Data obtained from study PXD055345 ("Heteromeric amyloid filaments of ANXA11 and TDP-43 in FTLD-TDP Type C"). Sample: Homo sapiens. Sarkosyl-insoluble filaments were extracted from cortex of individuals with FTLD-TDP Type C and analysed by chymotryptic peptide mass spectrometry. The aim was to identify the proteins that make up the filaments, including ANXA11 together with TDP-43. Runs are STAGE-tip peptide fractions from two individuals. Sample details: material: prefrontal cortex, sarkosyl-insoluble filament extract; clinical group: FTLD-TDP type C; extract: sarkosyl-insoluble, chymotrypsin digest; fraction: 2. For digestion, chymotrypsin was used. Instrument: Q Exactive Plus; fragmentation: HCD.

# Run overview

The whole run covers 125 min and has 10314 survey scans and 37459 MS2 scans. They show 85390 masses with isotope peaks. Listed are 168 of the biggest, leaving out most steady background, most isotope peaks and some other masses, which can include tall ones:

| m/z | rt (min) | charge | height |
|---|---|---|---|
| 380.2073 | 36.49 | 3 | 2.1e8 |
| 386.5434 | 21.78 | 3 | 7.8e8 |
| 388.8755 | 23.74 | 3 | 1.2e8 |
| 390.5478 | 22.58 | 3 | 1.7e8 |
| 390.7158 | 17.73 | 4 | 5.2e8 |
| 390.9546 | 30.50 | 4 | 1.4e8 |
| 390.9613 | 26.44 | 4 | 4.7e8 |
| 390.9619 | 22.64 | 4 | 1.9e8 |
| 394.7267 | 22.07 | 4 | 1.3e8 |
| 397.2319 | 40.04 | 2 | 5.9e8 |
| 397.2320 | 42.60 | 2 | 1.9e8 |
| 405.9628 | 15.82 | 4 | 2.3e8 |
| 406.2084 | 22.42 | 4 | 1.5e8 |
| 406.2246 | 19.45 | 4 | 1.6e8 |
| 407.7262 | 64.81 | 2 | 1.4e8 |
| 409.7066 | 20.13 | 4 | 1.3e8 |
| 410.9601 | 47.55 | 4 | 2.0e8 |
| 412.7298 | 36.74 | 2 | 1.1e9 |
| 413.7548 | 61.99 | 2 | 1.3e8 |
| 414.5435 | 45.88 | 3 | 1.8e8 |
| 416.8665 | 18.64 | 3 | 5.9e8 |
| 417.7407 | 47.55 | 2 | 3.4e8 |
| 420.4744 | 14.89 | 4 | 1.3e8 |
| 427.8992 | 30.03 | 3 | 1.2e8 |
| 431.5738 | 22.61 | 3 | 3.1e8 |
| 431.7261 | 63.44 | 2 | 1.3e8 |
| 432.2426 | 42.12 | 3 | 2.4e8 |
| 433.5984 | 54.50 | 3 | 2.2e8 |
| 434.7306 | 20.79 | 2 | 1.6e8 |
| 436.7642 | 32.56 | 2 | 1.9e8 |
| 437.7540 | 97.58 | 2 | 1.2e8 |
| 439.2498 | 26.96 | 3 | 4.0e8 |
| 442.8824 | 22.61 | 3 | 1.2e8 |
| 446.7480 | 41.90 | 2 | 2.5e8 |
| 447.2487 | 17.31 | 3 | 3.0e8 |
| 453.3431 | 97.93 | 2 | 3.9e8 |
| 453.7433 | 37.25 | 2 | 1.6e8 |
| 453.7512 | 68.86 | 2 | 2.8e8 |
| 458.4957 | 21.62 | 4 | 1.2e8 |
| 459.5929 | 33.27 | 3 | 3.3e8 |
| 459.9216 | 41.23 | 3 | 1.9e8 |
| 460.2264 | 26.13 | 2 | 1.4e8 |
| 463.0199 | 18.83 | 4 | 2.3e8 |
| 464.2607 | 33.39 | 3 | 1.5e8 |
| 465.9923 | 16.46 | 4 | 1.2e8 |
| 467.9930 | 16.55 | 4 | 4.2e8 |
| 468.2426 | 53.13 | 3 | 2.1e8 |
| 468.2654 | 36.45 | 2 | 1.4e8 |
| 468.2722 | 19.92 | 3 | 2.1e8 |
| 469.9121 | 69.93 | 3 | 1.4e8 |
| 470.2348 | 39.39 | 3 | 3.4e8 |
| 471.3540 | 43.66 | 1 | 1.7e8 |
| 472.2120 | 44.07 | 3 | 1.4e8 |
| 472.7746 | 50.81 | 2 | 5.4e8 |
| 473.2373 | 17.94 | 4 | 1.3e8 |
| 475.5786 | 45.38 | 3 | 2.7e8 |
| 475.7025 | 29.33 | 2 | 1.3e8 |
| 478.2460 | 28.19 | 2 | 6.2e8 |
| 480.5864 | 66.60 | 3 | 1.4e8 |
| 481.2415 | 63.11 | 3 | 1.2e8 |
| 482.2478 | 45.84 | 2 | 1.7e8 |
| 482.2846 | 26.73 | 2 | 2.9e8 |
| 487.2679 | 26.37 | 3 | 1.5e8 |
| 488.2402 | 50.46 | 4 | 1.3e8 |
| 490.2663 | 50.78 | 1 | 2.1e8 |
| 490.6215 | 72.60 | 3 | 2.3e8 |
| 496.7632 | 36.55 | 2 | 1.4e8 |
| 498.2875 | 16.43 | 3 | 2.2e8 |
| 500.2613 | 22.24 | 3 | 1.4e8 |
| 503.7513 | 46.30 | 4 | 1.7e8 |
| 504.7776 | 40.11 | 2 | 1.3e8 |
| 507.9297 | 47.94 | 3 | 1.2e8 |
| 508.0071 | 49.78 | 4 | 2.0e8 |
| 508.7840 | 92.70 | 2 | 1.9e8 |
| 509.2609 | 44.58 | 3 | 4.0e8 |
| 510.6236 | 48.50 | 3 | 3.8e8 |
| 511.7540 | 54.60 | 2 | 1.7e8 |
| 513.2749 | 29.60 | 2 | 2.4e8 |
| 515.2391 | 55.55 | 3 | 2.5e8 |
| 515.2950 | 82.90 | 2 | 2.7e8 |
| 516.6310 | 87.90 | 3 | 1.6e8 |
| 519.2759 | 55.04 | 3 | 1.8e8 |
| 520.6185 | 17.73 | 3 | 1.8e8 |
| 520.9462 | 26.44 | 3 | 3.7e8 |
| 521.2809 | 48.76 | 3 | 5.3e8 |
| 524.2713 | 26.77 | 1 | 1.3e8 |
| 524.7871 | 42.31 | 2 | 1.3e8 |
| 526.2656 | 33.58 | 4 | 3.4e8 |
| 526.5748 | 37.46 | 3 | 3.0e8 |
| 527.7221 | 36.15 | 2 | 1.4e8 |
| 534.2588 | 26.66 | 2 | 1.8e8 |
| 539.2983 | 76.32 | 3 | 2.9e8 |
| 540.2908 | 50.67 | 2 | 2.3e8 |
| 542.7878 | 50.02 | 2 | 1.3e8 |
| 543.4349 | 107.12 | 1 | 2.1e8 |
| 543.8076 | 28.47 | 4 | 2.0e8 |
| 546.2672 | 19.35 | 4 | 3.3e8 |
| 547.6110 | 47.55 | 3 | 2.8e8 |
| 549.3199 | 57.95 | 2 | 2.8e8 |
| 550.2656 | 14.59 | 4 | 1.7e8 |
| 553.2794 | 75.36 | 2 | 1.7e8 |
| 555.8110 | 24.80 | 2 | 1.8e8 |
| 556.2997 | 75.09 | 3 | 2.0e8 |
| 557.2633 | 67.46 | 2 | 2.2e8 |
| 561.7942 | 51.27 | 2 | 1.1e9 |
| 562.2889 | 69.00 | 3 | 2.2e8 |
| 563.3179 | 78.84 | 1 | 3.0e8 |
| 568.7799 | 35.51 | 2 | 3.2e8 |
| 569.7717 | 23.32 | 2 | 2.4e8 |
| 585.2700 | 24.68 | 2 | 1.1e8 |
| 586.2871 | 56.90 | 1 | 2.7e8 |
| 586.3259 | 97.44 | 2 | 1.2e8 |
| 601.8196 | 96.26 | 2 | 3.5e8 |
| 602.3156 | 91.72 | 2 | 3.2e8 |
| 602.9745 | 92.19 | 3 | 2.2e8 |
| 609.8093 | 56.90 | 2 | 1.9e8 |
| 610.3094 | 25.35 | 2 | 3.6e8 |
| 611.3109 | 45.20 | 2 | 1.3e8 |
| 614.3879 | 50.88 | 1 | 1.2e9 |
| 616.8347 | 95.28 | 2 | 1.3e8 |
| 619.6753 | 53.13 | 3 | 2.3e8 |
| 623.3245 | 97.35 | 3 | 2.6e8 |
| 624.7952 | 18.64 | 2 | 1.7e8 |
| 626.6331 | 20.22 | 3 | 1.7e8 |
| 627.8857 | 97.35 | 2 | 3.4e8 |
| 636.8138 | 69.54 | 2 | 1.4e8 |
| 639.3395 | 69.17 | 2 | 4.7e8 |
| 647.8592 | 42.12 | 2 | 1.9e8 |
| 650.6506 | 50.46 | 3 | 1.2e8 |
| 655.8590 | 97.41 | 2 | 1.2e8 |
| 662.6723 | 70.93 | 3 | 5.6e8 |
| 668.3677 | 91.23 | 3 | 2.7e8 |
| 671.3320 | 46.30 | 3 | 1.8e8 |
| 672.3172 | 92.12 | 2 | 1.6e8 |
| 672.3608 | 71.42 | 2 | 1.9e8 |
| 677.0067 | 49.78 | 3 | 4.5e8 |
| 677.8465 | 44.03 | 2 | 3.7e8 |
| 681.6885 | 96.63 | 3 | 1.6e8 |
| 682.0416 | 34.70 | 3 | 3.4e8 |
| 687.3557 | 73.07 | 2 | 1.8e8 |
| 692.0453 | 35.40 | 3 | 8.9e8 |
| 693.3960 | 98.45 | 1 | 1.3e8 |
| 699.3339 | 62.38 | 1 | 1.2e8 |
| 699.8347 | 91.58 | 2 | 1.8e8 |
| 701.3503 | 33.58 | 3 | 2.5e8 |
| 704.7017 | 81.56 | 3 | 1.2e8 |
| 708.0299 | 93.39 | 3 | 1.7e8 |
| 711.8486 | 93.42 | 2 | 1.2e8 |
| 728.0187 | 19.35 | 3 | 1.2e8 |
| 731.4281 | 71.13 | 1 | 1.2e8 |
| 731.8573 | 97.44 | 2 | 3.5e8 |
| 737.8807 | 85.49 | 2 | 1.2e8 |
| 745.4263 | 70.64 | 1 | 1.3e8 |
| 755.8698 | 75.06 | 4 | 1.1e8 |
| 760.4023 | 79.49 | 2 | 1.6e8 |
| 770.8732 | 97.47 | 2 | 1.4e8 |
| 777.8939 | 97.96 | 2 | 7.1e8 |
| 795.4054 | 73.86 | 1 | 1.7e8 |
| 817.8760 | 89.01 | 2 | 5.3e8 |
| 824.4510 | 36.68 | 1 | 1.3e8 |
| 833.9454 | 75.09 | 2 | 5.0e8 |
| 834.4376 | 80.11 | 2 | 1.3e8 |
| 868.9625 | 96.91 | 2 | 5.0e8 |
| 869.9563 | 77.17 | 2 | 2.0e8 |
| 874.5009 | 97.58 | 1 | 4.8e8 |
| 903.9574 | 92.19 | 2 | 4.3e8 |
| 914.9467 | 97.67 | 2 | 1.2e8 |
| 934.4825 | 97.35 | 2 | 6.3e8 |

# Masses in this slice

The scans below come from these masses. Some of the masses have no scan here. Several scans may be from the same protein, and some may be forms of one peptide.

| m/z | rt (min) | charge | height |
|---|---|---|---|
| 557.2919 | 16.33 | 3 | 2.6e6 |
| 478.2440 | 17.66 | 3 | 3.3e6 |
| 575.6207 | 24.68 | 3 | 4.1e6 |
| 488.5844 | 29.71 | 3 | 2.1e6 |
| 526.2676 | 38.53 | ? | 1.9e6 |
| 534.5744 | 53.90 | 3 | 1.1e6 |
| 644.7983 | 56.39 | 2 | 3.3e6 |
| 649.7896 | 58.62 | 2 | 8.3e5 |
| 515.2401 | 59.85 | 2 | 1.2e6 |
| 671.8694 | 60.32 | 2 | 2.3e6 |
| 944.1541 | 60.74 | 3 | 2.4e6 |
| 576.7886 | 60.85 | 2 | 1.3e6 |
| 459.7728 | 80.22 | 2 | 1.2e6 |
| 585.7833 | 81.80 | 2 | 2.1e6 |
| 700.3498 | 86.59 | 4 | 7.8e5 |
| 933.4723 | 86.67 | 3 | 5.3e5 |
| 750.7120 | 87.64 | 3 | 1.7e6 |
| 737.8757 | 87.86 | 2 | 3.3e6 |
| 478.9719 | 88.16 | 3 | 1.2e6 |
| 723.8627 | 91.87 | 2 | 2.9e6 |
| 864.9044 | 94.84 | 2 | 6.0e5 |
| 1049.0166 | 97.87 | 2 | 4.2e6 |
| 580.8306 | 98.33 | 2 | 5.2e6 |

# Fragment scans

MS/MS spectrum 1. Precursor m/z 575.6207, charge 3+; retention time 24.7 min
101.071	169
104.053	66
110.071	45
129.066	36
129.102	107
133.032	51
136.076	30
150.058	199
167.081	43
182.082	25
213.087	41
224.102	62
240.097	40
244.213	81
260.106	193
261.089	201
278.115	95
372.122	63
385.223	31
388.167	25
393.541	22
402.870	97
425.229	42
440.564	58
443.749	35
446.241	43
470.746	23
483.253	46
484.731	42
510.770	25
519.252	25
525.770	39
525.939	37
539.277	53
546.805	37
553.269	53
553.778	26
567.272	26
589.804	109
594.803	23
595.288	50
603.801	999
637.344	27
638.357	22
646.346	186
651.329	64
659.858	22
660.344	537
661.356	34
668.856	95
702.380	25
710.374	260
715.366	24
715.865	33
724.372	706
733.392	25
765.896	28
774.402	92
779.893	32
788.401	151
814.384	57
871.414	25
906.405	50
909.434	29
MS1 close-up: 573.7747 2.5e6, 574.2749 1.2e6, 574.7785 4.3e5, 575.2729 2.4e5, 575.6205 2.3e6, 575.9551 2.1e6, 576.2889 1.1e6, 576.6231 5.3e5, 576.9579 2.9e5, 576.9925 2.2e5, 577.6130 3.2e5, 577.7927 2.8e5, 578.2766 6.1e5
Fragment annotation:
603.801	b11 2+
724.372	b13 2+
660.344	b12 2+
261.089	y2-NH3
150.058	y1
260.106	y2-H2O
101.071	imm. Q
788.401	b14 2+
278.115	y2
104.053	imm. M
539.277	b10 2+
595.288	b11-NH3 2+
110.071	imm. H
129.066	internal AG
715.865	b13-NH3 2+
779.893	b14-NH3 2+
385.223	b3
510.770	b9 2+
388.167	y3-H2O
715.366	b13-H2O 2+
Interpretation: VREPSRHSAGELQQM - high
From: Carnitine O-palmitoyltransferase 2, mitochondrial (CPT2, P23786)

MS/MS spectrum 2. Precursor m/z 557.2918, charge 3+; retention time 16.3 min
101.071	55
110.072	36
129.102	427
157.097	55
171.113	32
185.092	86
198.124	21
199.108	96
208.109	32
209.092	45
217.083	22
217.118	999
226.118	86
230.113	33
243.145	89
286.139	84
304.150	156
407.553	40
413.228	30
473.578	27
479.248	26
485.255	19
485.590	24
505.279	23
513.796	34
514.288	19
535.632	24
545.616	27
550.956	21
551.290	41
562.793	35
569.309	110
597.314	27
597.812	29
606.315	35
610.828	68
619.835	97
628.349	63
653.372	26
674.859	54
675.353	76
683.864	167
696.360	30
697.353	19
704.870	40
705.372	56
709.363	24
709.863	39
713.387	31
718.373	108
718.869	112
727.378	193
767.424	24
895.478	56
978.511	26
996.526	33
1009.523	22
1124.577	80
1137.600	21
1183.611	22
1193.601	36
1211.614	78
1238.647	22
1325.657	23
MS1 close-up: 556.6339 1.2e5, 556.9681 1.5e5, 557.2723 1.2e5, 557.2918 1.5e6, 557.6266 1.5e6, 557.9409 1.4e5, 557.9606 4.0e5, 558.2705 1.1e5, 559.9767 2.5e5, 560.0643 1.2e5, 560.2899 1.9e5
Fragment annotation:
217.118	y2
727.378	b14 2+
683.864	b13 2+
304.150	y3
718.869	b14-NH3 2+
569.309	b11 2+
718.373	b14-H2O 2+
619.835	b12 2+
199.108	y2-H2O
243.145	b2
226.118	b2-NH3
185.092	internal PS
286.139	y3-H2O
675.353	b13-NH3 2+
610.828	b12-H2O 2+
101.071	imm. Q
157.097	internal PS-CO
674.859	b13-H2O 2+
551.290	parent-H2O 3+
230.113	internal QT
413.228	internal RAQG
653.372	internal PSLRAQ
505.279	b10 2+
1238.647	b12
1137.600	b11
Interpretation: KNPSLRAQGGQTQSPT - fairly high
From: Adenylyl cyclase-associated protein 2 (CAP2, P40123)

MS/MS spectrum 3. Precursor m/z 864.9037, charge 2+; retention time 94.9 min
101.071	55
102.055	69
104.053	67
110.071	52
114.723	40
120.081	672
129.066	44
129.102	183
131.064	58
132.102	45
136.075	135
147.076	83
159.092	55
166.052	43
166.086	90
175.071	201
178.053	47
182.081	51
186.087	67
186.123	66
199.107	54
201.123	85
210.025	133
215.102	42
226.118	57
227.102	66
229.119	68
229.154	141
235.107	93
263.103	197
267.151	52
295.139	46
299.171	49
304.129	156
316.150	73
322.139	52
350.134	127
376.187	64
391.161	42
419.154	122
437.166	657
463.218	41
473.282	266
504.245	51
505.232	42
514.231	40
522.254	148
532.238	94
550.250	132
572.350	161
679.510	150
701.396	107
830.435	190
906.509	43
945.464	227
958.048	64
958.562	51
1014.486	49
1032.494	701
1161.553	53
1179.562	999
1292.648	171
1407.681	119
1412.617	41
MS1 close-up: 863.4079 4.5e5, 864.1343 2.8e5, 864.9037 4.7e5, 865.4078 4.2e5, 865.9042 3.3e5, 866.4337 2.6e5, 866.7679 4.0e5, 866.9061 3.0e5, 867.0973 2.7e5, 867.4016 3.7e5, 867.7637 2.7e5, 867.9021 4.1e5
Fragment annotation:
1179.562	y10
1032.494	y9
120.081	imm. F
437.166	b4
473.282	y4
945.464	y8
175.071	b2
263.103	internal FD
830.435	y7
1292.648	y11
572.350	y5
304.129	b3-H2O
522.254	a5
550.250	b5
350.134	internal SFD
419.154	b4-H2O
1407.681	y12
701.396	y6
532.238	b5-H2O
235.107	internal SF
201.123	internal DI-CO
147.076	a2
102.055	imm. E
229.119	internal DI
186.087	internal QG
376.187	internal FDI
101.071	imm. Q
1161.553	y10-H2O
322.139	b3
1014.486	y9-H2O
299.171	y3-H2O
132.102	y1
463.218	internal SFDI
Interpretation: SSFDIFSDEEVRQGL - high
From: Glutaredoxin-3 (GLRX3, O76003)

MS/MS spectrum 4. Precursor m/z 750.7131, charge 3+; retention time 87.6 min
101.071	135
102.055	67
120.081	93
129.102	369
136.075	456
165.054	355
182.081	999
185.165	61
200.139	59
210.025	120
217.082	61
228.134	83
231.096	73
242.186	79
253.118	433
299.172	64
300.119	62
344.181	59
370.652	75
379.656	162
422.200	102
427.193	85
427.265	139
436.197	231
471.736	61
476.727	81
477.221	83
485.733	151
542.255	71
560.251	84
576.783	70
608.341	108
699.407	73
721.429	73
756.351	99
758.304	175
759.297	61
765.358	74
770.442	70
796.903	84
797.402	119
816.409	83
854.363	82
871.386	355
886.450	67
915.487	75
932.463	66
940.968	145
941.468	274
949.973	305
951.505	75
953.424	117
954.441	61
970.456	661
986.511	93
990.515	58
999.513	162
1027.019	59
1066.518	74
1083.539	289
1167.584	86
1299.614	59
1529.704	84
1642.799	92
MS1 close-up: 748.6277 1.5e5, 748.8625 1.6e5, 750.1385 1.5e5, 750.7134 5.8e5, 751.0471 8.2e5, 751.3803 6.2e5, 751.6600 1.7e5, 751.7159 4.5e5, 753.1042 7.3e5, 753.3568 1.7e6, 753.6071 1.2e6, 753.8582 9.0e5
Fragment annotation:
182.081	y1
970.456	b8
136.075	imm. Y
253.118	y2
871.386	b7
949.973	b16 2+
1083.539	b9
941.468	b16-NH3 2+
436.197	b7 2+
758.304	b6
999.513	b17 2+
379.656	b6 2+
485.733	b8 2+
940.968	b16-H2O 2+
427.265	internal KQVA
101.071	a1
953.424	b8-NH3
608.341	y5
756.351	b13-H2O 2+
1642.799	b14
1167.584	y10
427.193	b7-H2O 2+
1529.704	b13
228.134	internal QV
477.221	b8-NH3 2+
854.363	b7-NH3
476.727	b8-H2O 2+
242.186	internal LK
951.505	y8
370.652	b6-H2O 2+
1066.518	b9-NH3
765.358	b13 2+
721.429	y6
231.096	internal ET
576.783	b10-H2O 2+
102.055	imm. E
299.172	internal QVA
217.082	internal SE
1299.614	b11
344.181	internal TEL
200.139	internal QV-CO
Interpretation: QEDRNDLVISETELKQVAY - high
From: Adenylyl cyclase-associated protein 2 (CAP2, P40123)

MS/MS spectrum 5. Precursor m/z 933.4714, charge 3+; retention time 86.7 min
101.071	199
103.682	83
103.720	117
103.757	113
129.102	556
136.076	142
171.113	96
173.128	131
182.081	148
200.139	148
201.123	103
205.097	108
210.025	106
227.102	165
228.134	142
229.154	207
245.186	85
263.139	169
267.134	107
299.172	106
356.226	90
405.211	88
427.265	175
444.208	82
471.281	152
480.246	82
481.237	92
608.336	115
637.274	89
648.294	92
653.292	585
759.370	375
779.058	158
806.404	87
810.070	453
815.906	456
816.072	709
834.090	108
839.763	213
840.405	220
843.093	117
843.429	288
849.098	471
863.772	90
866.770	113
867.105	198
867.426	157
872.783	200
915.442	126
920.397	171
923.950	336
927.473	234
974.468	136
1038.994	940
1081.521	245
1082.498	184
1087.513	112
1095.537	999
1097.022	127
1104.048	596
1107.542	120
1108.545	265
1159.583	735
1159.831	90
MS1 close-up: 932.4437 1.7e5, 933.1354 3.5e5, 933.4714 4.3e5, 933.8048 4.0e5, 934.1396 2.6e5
Fragment annotation:
1095.537	b18 2+
1038.994	b17 2+
1159.583	b19 2+
653.292	b10 2+
815.906	b13 2+
759.370	b12 2+
923.950	b15 2+
927.473	parent-NH3 3+
101.071	imm. Q
427.265	internal KQVA
920.397	b7
182.081	y1
136.076	imm. Y
974.468	b16 2+
915.442	b15-NH3 2+
608.336	y5
299.172	internal QVA
356.226	internal KQV
480.246	y4
Interpretation: RVEYQEDRNDLVISETELKQVAY selected as M+1 - fairly high
From: Adenylyl cyclase-associated protein 2 (CAP2, P40123)

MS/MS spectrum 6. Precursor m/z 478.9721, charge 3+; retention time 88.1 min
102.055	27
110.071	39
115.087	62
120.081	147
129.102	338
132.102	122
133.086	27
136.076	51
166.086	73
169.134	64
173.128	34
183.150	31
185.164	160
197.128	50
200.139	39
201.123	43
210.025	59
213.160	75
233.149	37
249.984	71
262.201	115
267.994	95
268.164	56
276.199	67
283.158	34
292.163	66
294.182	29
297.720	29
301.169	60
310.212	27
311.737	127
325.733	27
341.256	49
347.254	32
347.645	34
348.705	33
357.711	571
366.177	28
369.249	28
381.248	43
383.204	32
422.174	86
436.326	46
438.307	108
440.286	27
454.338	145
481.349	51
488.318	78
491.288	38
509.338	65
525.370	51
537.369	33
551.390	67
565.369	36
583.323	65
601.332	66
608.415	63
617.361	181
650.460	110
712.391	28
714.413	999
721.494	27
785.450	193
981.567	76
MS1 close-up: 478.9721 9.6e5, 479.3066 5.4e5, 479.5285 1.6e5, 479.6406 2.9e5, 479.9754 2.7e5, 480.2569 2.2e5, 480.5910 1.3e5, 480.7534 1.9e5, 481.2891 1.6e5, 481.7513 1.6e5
Fragment annotation:
714.413	y6
357.711	y6 2+
785.450	y7
617.361	y5
185.164	a2
454.338	b4
132.102	y1
650.460	b6
438.307	internal VKLP
488.318	y4
981.567	y9
213.160	b2
551.390	b5
276.199	b5 2+
583.323	internal PERVT
169.134	internal PV-CO
268.164	internal PVA
197.128	internal PV
341.256	b3
436.326	b4-H2O
381.248	internal LPVA
201.123	internal VT
491.288	y9 2+
233.149	y2
173.128	internal VT-CO
348.705	y6-H2O 2+
383.204	internal PER
310.212	internal LPV
325.733	b6 2+
721.494	b7
102.055	imm. E
Interpretation: LVKLPVAPERVTL - high
From: Putative segment polarity protein dishevelled homolog DVL1P1 (DVL1P1, P54792) (or a close relative)

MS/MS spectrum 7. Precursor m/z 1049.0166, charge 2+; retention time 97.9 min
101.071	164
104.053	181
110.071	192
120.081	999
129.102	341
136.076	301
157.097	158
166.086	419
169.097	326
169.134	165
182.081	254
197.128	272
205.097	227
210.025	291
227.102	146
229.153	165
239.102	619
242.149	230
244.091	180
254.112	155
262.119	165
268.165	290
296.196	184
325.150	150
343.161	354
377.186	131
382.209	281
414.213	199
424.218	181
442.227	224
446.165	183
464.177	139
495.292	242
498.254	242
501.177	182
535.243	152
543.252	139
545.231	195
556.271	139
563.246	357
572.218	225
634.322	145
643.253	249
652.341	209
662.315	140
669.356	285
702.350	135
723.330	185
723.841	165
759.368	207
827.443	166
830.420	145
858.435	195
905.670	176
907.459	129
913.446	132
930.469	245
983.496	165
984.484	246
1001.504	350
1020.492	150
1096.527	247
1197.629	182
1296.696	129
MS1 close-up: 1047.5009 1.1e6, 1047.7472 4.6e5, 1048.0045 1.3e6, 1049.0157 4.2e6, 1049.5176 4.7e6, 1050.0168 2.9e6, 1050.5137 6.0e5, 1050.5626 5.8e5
Fragment annotation:
120.081	imm. F
239.102	y2
343.161	b4
1001.504	b11
136.076	imm. Y
268.165	internal PAV
669.356	b7
382.209	internal PAVN
182.081	y1
1096.527	y11
984.484	b11-NH3
930.469	b10
498.254	internal PVVSD
495.292	internal PAVNL
442.227	b5
296.196	internal PVV
1197.629	b13
424.218	b5-H2O
262.119	internal GGF
983.496	b11-H2O
254.112	b3-H2O
325.150	b4-H2O
556.271	b6
913.446	b10-NH3
1296.696	b14
Interpretation: SSPAVNLGGFAPVVSDGFGVGY - fairly high
From: Carnitine O-palmitoyltransferase 2, mitochondrial (CPT2, P23786)

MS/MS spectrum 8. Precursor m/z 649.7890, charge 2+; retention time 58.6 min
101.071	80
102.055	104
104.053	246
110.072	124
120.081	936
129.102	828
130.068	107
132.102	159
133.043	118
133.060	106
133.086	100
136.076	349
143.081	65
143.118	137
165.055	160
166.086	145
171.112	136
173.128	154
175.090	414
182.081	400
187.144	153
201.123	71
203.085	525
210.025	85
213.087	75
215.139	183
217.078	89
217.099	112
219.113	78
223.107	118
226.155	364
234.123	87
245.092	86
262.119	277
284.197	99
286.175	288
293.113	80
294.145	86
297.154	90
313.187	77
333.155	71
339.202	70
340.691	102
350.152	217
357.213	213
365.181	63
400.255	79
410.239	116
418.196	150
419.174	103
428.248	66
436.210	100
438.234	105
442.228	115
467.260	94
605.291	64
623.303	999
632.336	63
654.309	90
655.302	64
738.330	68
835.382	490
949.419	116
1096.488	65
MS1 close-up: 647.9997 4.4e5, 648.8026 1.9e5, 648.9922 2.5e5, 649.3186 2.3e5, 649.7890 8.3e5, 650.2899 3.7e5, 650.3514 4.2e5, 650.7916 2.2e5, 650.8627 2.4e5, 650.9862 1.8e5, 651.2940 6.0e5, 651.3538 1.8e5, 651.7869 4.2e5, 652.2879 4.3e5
Fragment annotation:
623.303	y5
120.081	imm. F
203.085	b2
835.382	y7
175.090	a2
182.081	y1
226.155	internal PK
136.076	imm. Y
262.119	internal FN
104.053	imm. M
350.152	b3
418.196	y7 2+
949.419	y8
442.228	internal PKSE
438.234	internal PDPK
102.055	imm. E
654.309	internal PDPKSE
234.123	internal FN-CO
293.113	y2-H2O
219.113	internal AF
313.187	internal PKS
213.087	internal PD
333.155	internal AFN
738.330	y6
1096.488	y9
605.291	y5-H2O
Interpretation: MAFNPDPKSEY - high
From: Carnitine O-palmitoyltransferase 2, mitochondrial (CPT2, P23786)

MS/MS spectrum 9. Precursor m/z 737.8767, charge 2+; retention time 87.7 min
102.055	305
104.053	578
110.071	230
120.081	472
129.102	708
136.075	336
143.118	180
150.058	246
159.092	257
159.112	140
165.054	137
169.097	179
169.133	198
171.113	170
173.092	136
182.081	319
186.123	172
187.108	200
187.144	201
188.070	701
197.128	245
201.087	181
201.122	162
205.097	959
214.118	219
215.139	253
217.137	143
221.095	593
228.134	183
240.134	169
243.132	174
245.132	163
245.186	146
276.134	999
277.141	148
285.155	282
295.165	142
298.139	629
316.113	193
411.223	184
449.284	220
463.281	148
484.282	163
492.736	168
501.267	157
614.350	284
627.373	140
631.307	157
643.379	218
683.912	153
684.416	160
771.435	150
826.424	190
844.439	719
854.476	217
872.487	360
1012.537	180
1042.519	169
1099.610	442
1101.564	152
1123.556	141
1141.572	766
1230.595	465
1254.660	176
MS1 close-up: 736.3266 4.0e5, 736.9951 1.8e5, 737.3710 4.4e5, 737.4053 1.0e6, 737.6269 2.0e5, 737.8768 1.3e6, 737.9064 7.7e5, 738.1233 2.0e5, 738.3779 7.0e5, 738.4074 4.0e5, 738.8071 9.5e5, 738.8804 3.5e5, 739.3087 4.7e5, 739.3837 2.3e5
Fragment annotation:
1141.572	b11
844.439	b8
298.139	internal EPA
221.095	y2
104.053	imm. M
102.055	imm. E
614.350	b6
826.424	b8-H2O
411.223	internal PAEI
1012.537	b10
1254.660	b12
501.267	b5
631.307	y6
1123.556	b11-H2O
Interpretation: DGSKLITEPAEIMA - fairly high
From: Adenylyl cyclase-associated protein 2 (CAP2, P40123)

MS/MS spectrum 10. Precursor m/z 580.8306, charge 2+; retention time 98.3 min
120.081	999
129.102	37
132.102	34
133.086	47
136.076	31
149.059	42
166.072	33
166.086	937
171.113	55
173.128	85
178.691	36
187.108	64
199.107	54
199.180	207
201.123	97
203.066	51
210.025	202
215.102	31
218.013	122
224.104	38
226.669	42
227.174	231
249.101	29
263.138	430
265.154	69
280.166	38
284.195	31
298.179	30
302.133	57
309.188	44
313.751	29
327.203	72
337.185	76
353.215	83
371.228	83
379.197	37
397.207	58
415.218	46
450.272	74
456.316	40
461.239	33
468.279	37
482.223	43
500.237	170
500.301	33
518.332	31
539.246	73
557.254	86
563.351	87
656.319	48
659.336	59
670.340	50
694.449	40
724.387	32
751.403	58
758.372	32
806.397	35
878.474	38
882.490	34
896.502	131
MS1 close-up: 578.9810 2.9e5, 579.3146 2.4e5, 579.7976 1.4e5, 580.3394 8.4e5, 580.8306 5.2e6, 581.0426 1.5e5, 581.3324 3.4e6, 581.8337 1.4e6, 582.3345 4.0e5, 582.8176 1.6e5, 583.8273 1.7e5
Fragment annotation: -
Interpretation: unassigned

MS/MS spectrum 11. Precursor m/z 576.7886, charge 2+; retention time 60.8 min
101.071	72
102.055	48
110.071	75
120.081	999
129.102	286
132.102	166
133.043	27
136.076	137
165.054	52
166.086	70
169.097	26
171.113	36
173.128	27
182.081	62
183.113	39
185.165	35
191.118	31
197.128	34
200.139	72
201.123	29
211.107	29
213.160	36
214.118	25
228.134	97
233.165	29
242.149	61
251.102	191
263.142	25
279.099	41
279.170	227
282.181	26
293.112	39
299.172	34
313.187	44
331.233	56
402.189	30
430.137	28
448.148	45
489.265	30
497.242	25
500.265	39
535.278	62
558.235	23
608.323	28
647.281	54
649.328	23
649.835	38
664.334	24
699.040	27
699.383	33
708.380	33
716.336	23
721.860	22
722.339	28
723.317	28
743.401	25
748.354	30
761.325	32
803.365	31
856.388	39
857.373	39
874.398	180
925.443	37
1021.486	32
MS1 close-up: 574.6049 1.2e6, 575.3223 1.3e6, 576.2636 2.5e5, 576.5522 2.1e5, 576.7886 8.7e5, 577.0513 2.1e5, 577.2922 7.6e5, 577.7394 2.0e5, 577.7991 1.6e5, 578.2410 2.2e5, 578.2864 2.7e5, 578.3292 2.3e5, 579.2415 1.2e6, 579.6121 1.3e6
Fragment annotation:
120.081	imm. F
279.170	y2
874.398	b8
132.102	y1
228.134	b2
200.139	a2
102.055	imm. E
448.148	internal C(cam)ESA
857.373	b8-NH3
856.388	b8-H2O
925.443	y8
299.172	b3
1021.486	b9
803.365	b7
402.189	b7 2+
211.107	b2-NH3
133.043	imm. C(cam)
716.336	b6
Interpretation: LNAKC(cam)ESAFL - high
From: Large ribosomal subunit protein eL24 (RPL24, P83731)

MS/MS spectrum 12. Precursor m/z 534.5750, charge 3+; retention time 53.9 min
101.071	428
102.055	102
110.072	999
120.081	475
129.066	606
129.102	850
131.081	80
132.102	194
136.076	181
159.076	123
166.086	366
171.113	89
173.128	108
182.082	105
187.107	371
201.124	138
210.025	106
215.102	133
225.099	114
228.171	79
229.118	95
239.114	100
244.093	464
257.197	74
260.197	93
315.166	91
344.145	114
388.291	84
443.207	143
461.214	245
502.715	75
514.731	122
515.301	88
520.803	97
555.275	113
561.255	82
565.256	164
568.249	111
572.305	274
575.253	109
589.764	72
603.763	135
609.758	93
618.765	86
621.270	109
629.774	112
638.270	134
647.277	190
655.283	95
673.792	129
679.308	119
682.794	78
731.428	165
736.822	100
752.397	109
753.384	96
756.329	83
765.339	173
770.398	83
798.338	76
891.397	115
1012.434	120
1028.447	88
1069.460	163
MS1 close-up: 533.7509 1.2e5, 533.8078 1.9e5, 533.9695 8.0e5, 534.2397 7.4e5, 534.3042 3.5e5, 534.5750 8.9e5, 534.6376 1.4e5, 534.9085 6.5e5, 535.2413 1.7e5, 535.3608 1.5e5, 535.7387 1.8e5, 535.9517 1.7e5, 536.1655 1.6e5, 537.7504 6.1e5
Fragment annotation:
110.072	imm. H
129.066	b2
120.081	imm. F
244.093	b3
101.071	a2
187.107	internal DV-CO
166.086	y1
461.214	y4
765.339	y14 2+
565.256	y10 2+
443.207	y4-H2O
201.124	internal VE-CO
215.102	internal DV
673.792	b13-H2O 2+
159.076	internal SA
514.731	y9 2+
679.308	y12 2+
891.397	y8
344.145	internal DVE
225.099	internal HS
629.774	y11 2+
102.055	imm. E
239.114	internal TH
736.822	y13 2+
229.118	internal VE
1028.447	y9
756.329	y14-H2O 2+
131.081	internal SA-CO
682.794	b13 2+
Interpretation: AGDVETHAEMVHSAF selected as M+1 - high
From: Adenylyl cyclase-associated protein 2 (CAP2, P40123)

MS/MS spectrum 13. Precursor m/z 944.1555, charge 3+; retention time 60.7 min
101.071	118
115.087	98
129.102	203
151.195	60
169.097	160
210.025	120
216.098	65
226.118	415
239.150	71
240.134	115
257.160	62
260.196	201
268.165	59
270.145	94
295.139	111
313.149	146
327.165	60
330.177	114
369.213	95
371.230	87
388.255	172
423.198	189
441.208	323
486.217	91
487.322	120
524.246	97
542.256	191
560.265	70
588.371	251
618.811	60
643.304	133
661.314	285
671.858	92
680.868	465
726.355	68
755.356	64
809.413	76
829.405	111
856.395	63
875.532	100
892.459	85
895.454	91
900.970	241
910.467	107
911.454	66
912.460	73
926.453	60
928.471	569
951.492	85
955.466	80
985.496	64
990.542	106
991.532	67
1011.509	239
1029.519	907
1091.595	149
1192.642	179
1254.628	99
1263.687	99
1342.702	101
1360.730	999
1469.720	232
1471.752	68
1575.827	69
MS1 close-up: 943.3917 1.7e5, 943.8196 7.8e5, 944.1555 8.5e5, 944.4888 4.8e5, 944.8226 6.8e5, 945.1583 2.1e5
Fragment annotation:
1360.730	y13
1029.519	b10
928.471	b9
680.868	y13 2+
226.118	b2-H2O
441.208	internal PQSQ
661.314	b6
588.371	y5
900.970	y17 2+
1011.509	b10-H2O
1469.720	b14
260.196	y2
542.256	b5-H2O
1192.642	y11
388.255	y3
169.097	internal PA
1091.595	y10
313.149	b3-H2O
643.304	b6-H2O
487.322	y4
101.071	imm. Q
829.405	b8
910.467	b9-H2O
990.542	y9
1254.628	b12
1263.687	y12
369.213	internal TPAV
270.145	internal TPA
671.858	y13-H2O 2+
486.217	internal PATTD
371.230	y3-NH3
892.459	y17-NH3 2+
951.492	y18 2+
560.265	b5
1575.827	y15
726.355	b14-H2O 2+
1471.752	y14-NH3
216.098	internal QS
257.160	internal QK
327.165	internal QTP
618.811	b12-H2O 2+
268.165	internal PAV
Interpretation: KDSTQTPAVTPQSQPATTDSTVTVQKL selected as M+1 - high
From: Carnitine O-palmitoyltransferase 2, mitochondrial (CPT2, P23786)

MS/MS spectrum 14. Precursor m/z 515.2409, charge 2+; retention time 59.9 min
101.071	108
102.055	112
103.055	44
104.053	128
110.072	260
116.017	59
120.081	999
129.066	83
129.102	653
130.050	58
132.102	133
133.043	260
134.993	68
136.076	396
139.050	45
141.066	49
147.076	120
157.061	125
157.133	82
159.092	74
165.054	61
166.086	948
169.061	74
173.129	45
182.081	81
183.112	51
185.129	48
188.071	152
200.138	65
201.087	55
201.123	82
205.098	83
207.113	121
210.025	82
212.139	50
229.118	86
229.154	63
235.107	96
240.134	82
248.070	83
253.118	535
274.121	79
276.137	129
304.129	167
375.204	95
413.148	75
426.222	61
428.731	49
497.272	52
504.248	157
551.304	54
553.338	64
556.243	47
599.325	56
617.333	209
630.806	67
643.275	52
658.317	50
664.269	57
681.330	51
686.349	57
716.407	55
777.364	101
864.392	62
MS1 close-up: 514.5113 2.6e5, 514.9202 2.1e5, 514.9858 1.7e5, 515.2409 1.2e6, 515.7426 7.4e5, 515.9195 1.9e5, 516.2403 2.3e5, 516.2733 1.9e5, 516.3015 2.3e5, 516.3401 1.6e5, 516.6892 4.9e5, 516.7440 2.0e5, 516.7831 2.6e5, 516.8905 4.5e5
Fragment annotation:
120.081	imm. F
166.086	y1
253.118	y2
133.043	imm. C(cam)
617.333	b5
504.248	b4
276.137	b2
104.053	imm. M
102.055	imm. E
777.364	b6
235.107	y2-H2O
375.204	b3
229.118	internal VE
248.070	internal C(cam)S
201.123	internal VE-CO
274.121	internal LC(cam)
413.148	y3
553.338	b5-CH4SO
864.392	b7
599.325	b5-H2O
212.139	b2-CH4SO
Interpretation: M(ox)KVELC(cam)SF - high
From: Large ribosomal subunit protein eL24 (RPL24, P83731)

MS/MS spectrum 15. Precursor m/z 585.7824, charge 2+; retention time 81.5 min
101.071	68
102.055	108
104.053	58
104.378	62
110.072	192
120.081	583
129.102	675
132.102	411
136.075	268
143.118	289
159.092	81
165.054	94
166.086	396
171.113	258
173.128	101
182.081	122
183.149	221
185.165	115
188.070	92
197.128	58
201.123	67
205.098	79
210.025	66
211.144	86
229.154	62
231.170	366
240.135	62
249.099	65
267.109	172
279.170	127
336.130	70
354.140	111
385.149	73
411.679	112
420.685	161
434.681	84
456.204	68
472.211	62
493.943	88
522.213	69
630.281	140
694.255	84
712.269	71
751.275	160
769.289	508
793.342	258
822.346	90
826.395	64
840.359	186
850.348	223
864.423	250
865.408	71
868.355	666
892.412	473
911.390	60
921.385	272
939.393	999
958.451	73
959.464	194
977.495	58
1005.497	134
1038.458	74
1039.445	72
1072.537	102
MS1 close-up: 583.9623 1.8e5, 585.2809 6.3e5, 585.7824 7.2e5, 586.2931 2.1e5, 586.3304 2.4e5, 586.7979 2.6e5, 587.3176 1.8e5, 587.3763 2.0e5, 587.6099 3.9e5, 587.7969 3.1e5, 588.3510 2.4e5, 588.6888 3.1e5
Fragment annotation:
939.393	b9
868.355	b8
769.289	b7
132.102	y1
231.170	y2
143.118	internal VA-CO
921.385	b9-H2O
171.113	internal VA
850.348	b8-H2O
110.072	imm. H
840.359	a8
267.109	b2
751.275	b7-H2O
354.140	b3
102.055	a1
694.255	b6-H2O
434.681	b8 2+
159.092	imm. W
1038.458	b10
385.149	b7 2+
712.269	b6
336.130	b3-H2O
522.213	b4-H2O
249.099	b2-H2O
Interpretation: EHSWGDGVAVL selected as M+1 - high
From: Carnitine O-palmitoyltransferase 2, mitochondrial (CPT2, P23786)

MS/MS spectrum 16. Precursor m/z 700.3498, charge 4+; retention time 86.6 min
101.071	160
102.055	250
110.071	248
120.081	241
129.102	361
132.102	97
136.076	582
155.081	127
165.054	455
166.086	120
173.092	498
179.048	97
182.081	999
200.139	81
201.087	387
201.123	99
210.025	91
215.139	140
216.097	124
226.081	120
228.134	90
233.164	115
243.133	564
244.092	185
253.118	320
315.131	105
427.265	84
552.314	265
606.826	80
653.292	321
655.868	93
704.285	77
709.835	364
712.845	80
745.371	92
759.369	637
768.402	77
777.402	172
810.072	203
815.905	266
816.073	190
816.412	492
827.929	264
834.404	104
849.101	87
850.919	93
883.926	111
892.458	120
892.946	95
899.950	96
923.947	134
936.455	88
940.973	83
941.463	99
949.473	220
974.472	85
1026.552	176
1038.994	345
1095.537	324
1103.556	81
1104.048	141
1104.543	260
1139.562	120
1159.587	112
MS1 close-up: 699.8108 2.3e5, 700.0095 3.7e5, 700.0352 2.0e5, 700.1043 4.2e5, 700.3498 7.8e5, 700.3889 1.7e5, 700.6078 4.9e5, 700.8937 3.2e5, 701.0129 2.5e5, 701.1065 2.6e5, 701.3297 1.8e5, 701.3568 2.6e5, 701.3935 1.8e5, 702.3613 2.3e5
Fragment annotation:
182.081	y1
759.369	b12 2+
136.076	imm. Y
816.412	b20 3+
709.835	b11 2+
1038.994	b17 2+
1095.537	b18 2+
653.292	b10 2+
253.118	y2
815.905	b13 2+
102.055	imm. E
120.081	b2-NH3 2+
101.071	imm. Q
923.947	b15 2+
1159.587	b19 2+
850.919	b14-NH3 2+
974.472	b16 2+
Interpretation: RVEYQEDRNDLVISETELKQ(deam)VAY - medium; else RVEYQEDRNDLVISETELKQVAY selected as M+1 - very low
From: Adenylyl cyclase-associated protein 2 (CAP2, P40123)

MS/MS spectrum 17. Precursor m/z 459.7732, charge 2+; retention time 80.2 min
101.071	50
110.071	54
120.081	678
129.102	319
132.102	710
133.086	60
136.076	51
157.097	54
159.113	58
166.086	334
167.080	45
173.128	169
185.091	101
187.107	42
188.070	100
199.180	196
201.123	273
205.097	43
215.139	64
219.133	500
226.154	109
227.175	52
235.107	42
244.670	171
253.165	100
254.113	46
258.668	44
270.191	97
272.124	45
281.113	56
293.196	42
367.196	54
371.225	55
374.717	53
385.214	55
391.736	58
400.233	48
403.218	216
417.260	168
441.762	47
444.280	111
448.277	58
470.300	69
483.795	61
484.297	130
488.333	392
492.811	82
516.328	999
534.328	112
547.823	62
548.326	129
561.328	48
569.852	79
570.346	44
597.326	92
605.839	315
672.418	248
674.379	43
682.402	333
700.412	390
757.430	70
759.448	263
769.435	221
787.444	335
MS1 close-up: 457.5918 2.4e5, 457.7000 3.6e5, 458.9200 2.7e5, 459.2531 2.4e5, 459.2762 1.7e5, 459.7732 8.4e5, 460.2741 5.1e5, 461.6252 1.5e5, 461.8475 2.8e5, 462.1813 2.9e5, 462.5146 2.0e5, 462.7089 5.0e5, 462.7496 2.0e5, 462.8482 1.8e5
Fragment annotation:
516.328	b4
132.102	y1
120.081	imm. F
219.133	y2
488.333	a4
700.412	b6
787.444	b7
682.402	b6-H2O
201.123	y2-H2O
759.448	a7
672.418	a6
769.435	b7-H2O
403.218	y4
417.260	b3
185.091	internal PS
253.165	b2-NH3
270.191	b2
157.097	internal PS-CO
400.233	b3-NH3
254.113	internal PSS-H2O
272.124	internal PSS
167.080	internal PS-H2O
258.668	b4 2+
Interpretation: IRFVPSSL - high
From: Carnitine O-palmitoyltransferase 2, mitochondrial (CPT2, P23786)

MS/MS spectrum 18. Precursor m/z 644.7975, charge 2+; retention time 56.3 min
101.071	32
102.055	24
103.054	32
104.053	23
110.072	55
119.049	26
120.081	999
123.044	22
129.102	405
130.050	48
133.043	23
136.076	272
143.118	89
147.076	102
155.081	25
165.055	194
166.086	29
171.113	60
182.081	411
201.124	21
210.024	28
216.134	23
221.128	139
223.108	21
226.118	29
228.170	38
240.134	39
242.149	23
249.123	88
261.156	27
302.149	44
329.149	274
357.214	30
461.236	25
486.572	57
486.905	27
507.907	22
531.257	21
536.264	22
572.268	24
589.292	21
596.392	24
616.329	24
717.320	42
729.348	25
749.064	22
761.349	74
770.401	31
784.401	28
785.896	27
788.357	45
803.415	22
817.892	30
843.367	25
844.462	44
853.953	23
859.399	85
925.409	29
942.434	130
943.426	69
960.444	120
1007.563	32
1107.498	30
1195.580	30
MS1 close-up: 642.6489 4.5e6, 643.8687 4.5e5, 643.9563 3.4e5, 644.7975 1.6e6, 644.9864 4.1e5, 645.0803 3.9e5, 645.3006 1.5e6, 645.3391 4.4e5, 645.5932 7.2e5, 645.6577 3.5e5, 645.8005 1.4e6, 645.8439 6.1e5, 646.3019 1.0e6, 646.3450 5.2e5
Fragment annotation:
120.081	imm. F
182.081	y1
329.149	y2
136.076	imm. Y
221.128	internal TF-CO
942.434	b9-H2O
960.444	b9
249.123	internal TF
859.399	b8
943.426	b9-NH3
788.357	b7
717.320	b6
228.170	b2
1107.498	b10
357.214	b3
572.268	y5
102.055	imm. E
104.053	imm. M
Interpretation: VKEMNDAATFY - high
From: Adenylyl cyclase-associated protein 2 (CAP2, P40123)

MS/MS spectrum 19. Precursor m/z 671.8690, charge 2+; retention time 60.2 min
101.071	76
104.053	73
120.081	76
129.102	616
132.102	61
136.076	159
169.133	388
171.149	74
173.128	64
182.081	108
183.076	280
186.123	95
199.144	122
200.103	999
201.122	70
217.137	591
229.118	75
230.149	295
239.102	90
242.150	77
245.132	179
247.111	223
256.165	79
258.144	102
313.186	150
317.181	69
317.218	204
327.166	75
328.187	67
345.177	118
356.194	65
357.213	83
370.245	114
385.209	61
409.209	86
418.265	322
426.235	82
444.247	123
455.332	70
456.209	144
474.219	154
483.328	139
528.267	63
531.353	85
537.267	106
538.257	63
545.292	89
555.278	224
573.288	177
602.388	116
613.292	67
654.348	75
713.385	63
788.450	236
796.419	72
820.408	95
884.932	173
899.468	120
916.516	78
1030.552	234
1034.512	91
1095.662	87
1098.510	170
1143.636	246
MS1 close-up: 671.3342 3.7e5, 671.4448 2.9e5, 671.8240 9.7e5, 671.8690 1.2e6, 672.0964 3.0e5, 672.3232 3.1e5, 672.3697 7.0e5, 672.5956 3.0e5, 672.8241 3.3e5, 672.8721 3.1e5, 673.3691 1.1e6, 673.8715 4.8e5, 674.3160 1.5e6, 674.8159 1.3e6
Fragment annotation:
200.103	b2
418.265	y4
183.076	b2-NH3
1143.636	y11
788.450	y8
1030.552	y10
317.218	y3
313.186	b3
602.388	y6
531.353	y5
357.213	y7-H2O 2+
916.516	y9
101.071	imm. Q
356.194	internal QLN
538.257	b5-NH3
132.102	y1
Interpretation: AQLNQGEAITKGL - high
From: Adenylyl cyclase-associated protein 2 (CAP2, P40123)

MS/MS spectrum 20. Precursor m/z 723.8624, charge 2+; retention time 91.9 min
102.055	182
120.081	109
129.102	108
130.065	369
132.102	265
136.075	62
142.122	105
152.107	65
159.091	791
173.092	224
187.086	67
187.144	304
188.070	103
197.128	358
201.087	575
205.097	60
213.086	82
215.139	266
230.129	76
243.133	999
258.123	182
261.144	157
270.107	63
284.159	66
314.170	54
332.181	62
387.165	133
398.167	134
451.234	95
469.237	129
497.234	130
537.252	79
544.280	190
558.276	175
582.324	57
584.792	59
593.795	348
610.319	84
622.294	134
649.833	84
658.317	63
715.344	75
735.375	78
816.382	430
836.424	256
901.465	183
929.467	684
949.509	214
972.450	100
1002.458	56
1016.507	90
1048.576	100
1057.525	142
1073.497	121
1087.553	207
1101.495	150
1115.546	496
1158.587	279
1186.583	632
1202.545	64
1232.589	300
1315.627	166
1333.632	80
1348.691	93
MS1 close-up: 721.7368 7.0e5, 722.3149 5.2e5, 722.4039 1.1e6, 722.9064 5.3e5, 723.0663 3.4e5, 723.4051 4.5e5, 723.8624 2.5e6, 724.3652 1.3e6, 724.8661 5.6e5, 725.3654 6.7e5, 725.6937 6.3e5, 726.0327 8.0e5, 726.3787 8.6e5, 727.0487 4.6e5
Fragment annotation:
243.133	y2-H2O
159.091	imm. W
929.467	b8
1186.583	b10
201.087	internal AE
1115.546	b9
816.382	b7
197.128	b2-H2O
593.795	b10 2+
187.144	a2
1232.589	y10
1158.587	a10
215.139	b2
132.102	y1
173.092	internal AE-CO
1087.553	a9
102.055	imm. E
258.123	internal WA
558.276	b9 2+
1315.627	b11
261.144	y2
387.165	internal WAE
1016.507	y8
1333.632	y11
230.129	internal WA-CO
715.344	parent-NH3 2+
284.159	b3-H2O
658.317	b11 2+
332.181	y3
584.792	b10-H2O 2+
314.170	y3-H2O
Interpretation: LTSENRDIWAEL - high
From: Carnitine O-palmitoyltransferase 2, mitochondrial (CPT2, P23786)

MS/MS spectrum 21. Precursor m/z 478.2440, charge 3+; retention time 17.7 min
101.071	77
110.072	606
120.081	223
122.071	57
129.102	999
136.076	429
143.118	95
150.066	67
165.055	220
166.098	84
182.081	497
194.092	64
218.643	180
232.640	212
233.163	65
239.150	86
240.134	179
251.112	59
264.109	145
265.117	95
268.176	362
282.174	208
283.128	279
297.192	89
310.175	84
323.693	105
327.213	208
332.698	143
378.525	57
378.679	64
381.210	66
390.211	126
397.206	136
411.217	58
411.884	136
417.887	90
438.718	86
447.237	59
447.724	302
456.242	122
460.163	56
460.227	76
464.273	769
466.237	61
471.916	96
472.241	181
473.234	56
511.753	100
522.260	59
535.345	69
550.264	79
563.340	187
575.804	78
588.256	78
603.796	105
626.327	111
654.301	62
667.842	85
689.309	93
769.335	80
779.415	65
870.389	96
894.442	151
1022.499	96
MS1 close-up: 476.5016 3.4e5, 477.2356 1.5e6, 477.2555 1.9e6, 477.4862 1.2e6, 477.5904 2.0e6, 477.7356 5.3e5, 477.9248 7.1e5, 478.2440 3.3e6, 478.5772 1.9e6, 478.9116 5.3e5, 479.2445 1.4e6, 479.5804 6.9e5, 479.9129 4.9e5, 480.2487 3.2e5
Fragment annotation:
464.273	b4
110.072	imm. H
182.081	y1
136.076	imm. Y
447.724	b8 2+
283.128	y2
232.640	b4 2+
282.174	b5 2+
327.213	b3
563.340	b5
472.241	parent-H2O 3+
894.442	b8
332.698	b6 2+
390.211	b7 2+
626.327	b11 2+
323.693	b6-H2O 2+
511.753	b9 2+
1022.499	b9
870.389	y7
265.117	y2-H2O
143.118	a2
438.718	b8-H2O 2+
769.335	y6
575.804	b10 2+
101.071	imm. Q
535.345	a5
381.210	b7-H2O 2+
779.415	b7
522.260	y4-NH3
473.234	internal DQKT
Interpretation: GLRHVTDDQKTY - high
From: Adenylyl cyclase-associated protein 2 (CAP2, P40123)

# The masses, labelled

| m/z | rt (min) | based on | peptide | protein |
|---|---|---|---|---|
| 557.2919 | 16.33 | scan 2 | KNPSLRAQGGQTQSPT | CAP2 |
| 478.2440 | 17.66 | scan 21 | GLRHVTDDQKTY | CAP2 |
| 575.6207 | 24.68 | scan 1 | VREPSRHSAGELQQM | CPT2 |
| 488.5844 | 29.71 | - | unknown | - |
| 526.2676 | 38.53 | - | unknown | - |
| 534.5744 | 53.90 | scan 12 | AGDVETHAEMVHSAF selected as M+1 | CAP2 |
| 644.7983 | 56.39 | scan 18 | VKEMNDAATFY | CAP2 |
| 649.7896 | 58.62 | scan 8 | MAFNPDPKSEY | CPT2 |
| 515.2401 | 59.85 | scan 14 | M(ox)KVELC(cam)SF | RPL24 |
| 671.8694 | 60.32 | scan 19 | AQLNQGEAITKGL | CAP2 |
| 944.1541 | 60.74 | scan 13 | KDSTQTPAVTPQSQPATTDSTVTVQKL selected as M+1 | CPT2 |
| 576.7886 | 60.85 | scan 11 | LNAKC(cam)ESAFL | RPL24 |
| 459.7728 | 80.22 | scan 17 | IRFVPSSL | CPT2 |
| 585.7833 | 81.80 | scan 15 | EHSWGDGVAVL selected as M+1 | CPT2 |
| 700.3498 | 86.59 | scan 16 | RVEYQEDRNDLVISETELKQ(deam)VAY (uncertain) | CAP2 |
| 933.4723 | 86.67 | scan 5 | RVEYQEDRNDLVISETELKQVAY selected as M+1 | CAP2 |
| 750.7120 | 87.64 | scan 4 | QEDRNDLVISETELKQVAY | CAP2 |
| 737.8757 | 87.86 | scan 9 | DGSKLITEPAEIMA | CAP2 |
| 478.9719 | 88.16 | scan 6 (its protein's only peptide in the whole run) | LVKLPVAPERVTL | DVL1P1 (or a close relative) (rests on one peptide) |
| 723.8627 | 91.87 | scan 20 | LTSENRDIWAEL | CPT2 |
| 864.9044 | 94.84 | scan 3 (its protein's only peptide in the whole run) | SSFDIFSDEEVRQGL | GLRX3 (rests on one peptide) |
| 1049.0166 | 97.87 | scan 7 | SSPAVNLGGFAPVVSDGFGVGY | CPT2 |
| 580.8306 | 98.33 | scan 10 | unknown | - |

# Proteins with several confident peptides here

- Scans 1, 7, 8, 13, 15, 17 and 20: 7 peptides of Carnitine O-palmitoyltransferase 2, mitochondrial (CPT2, P23786). These scans cover residues 135-145, 192-199, 291-302, 371-381, 389-415, 517-531 and 593-614 of its 658 residues.
- Scans 2, 4, 5, 9, 12, 16, 18, 19 and 21: 8 peptides of Adenylyl cyclase-associated protein 2 (CAP2, P40123). These scans cover residues 68-82, 156-166, 265-303, 333-355 and 464-477 of its 477 residues.
- Scans 11 and 14: 2 peptides of Large ribosomal subunit protein eL24 (RPL24, P83731). These scans cover residues 1-8 and 32-41 of its 157 residues.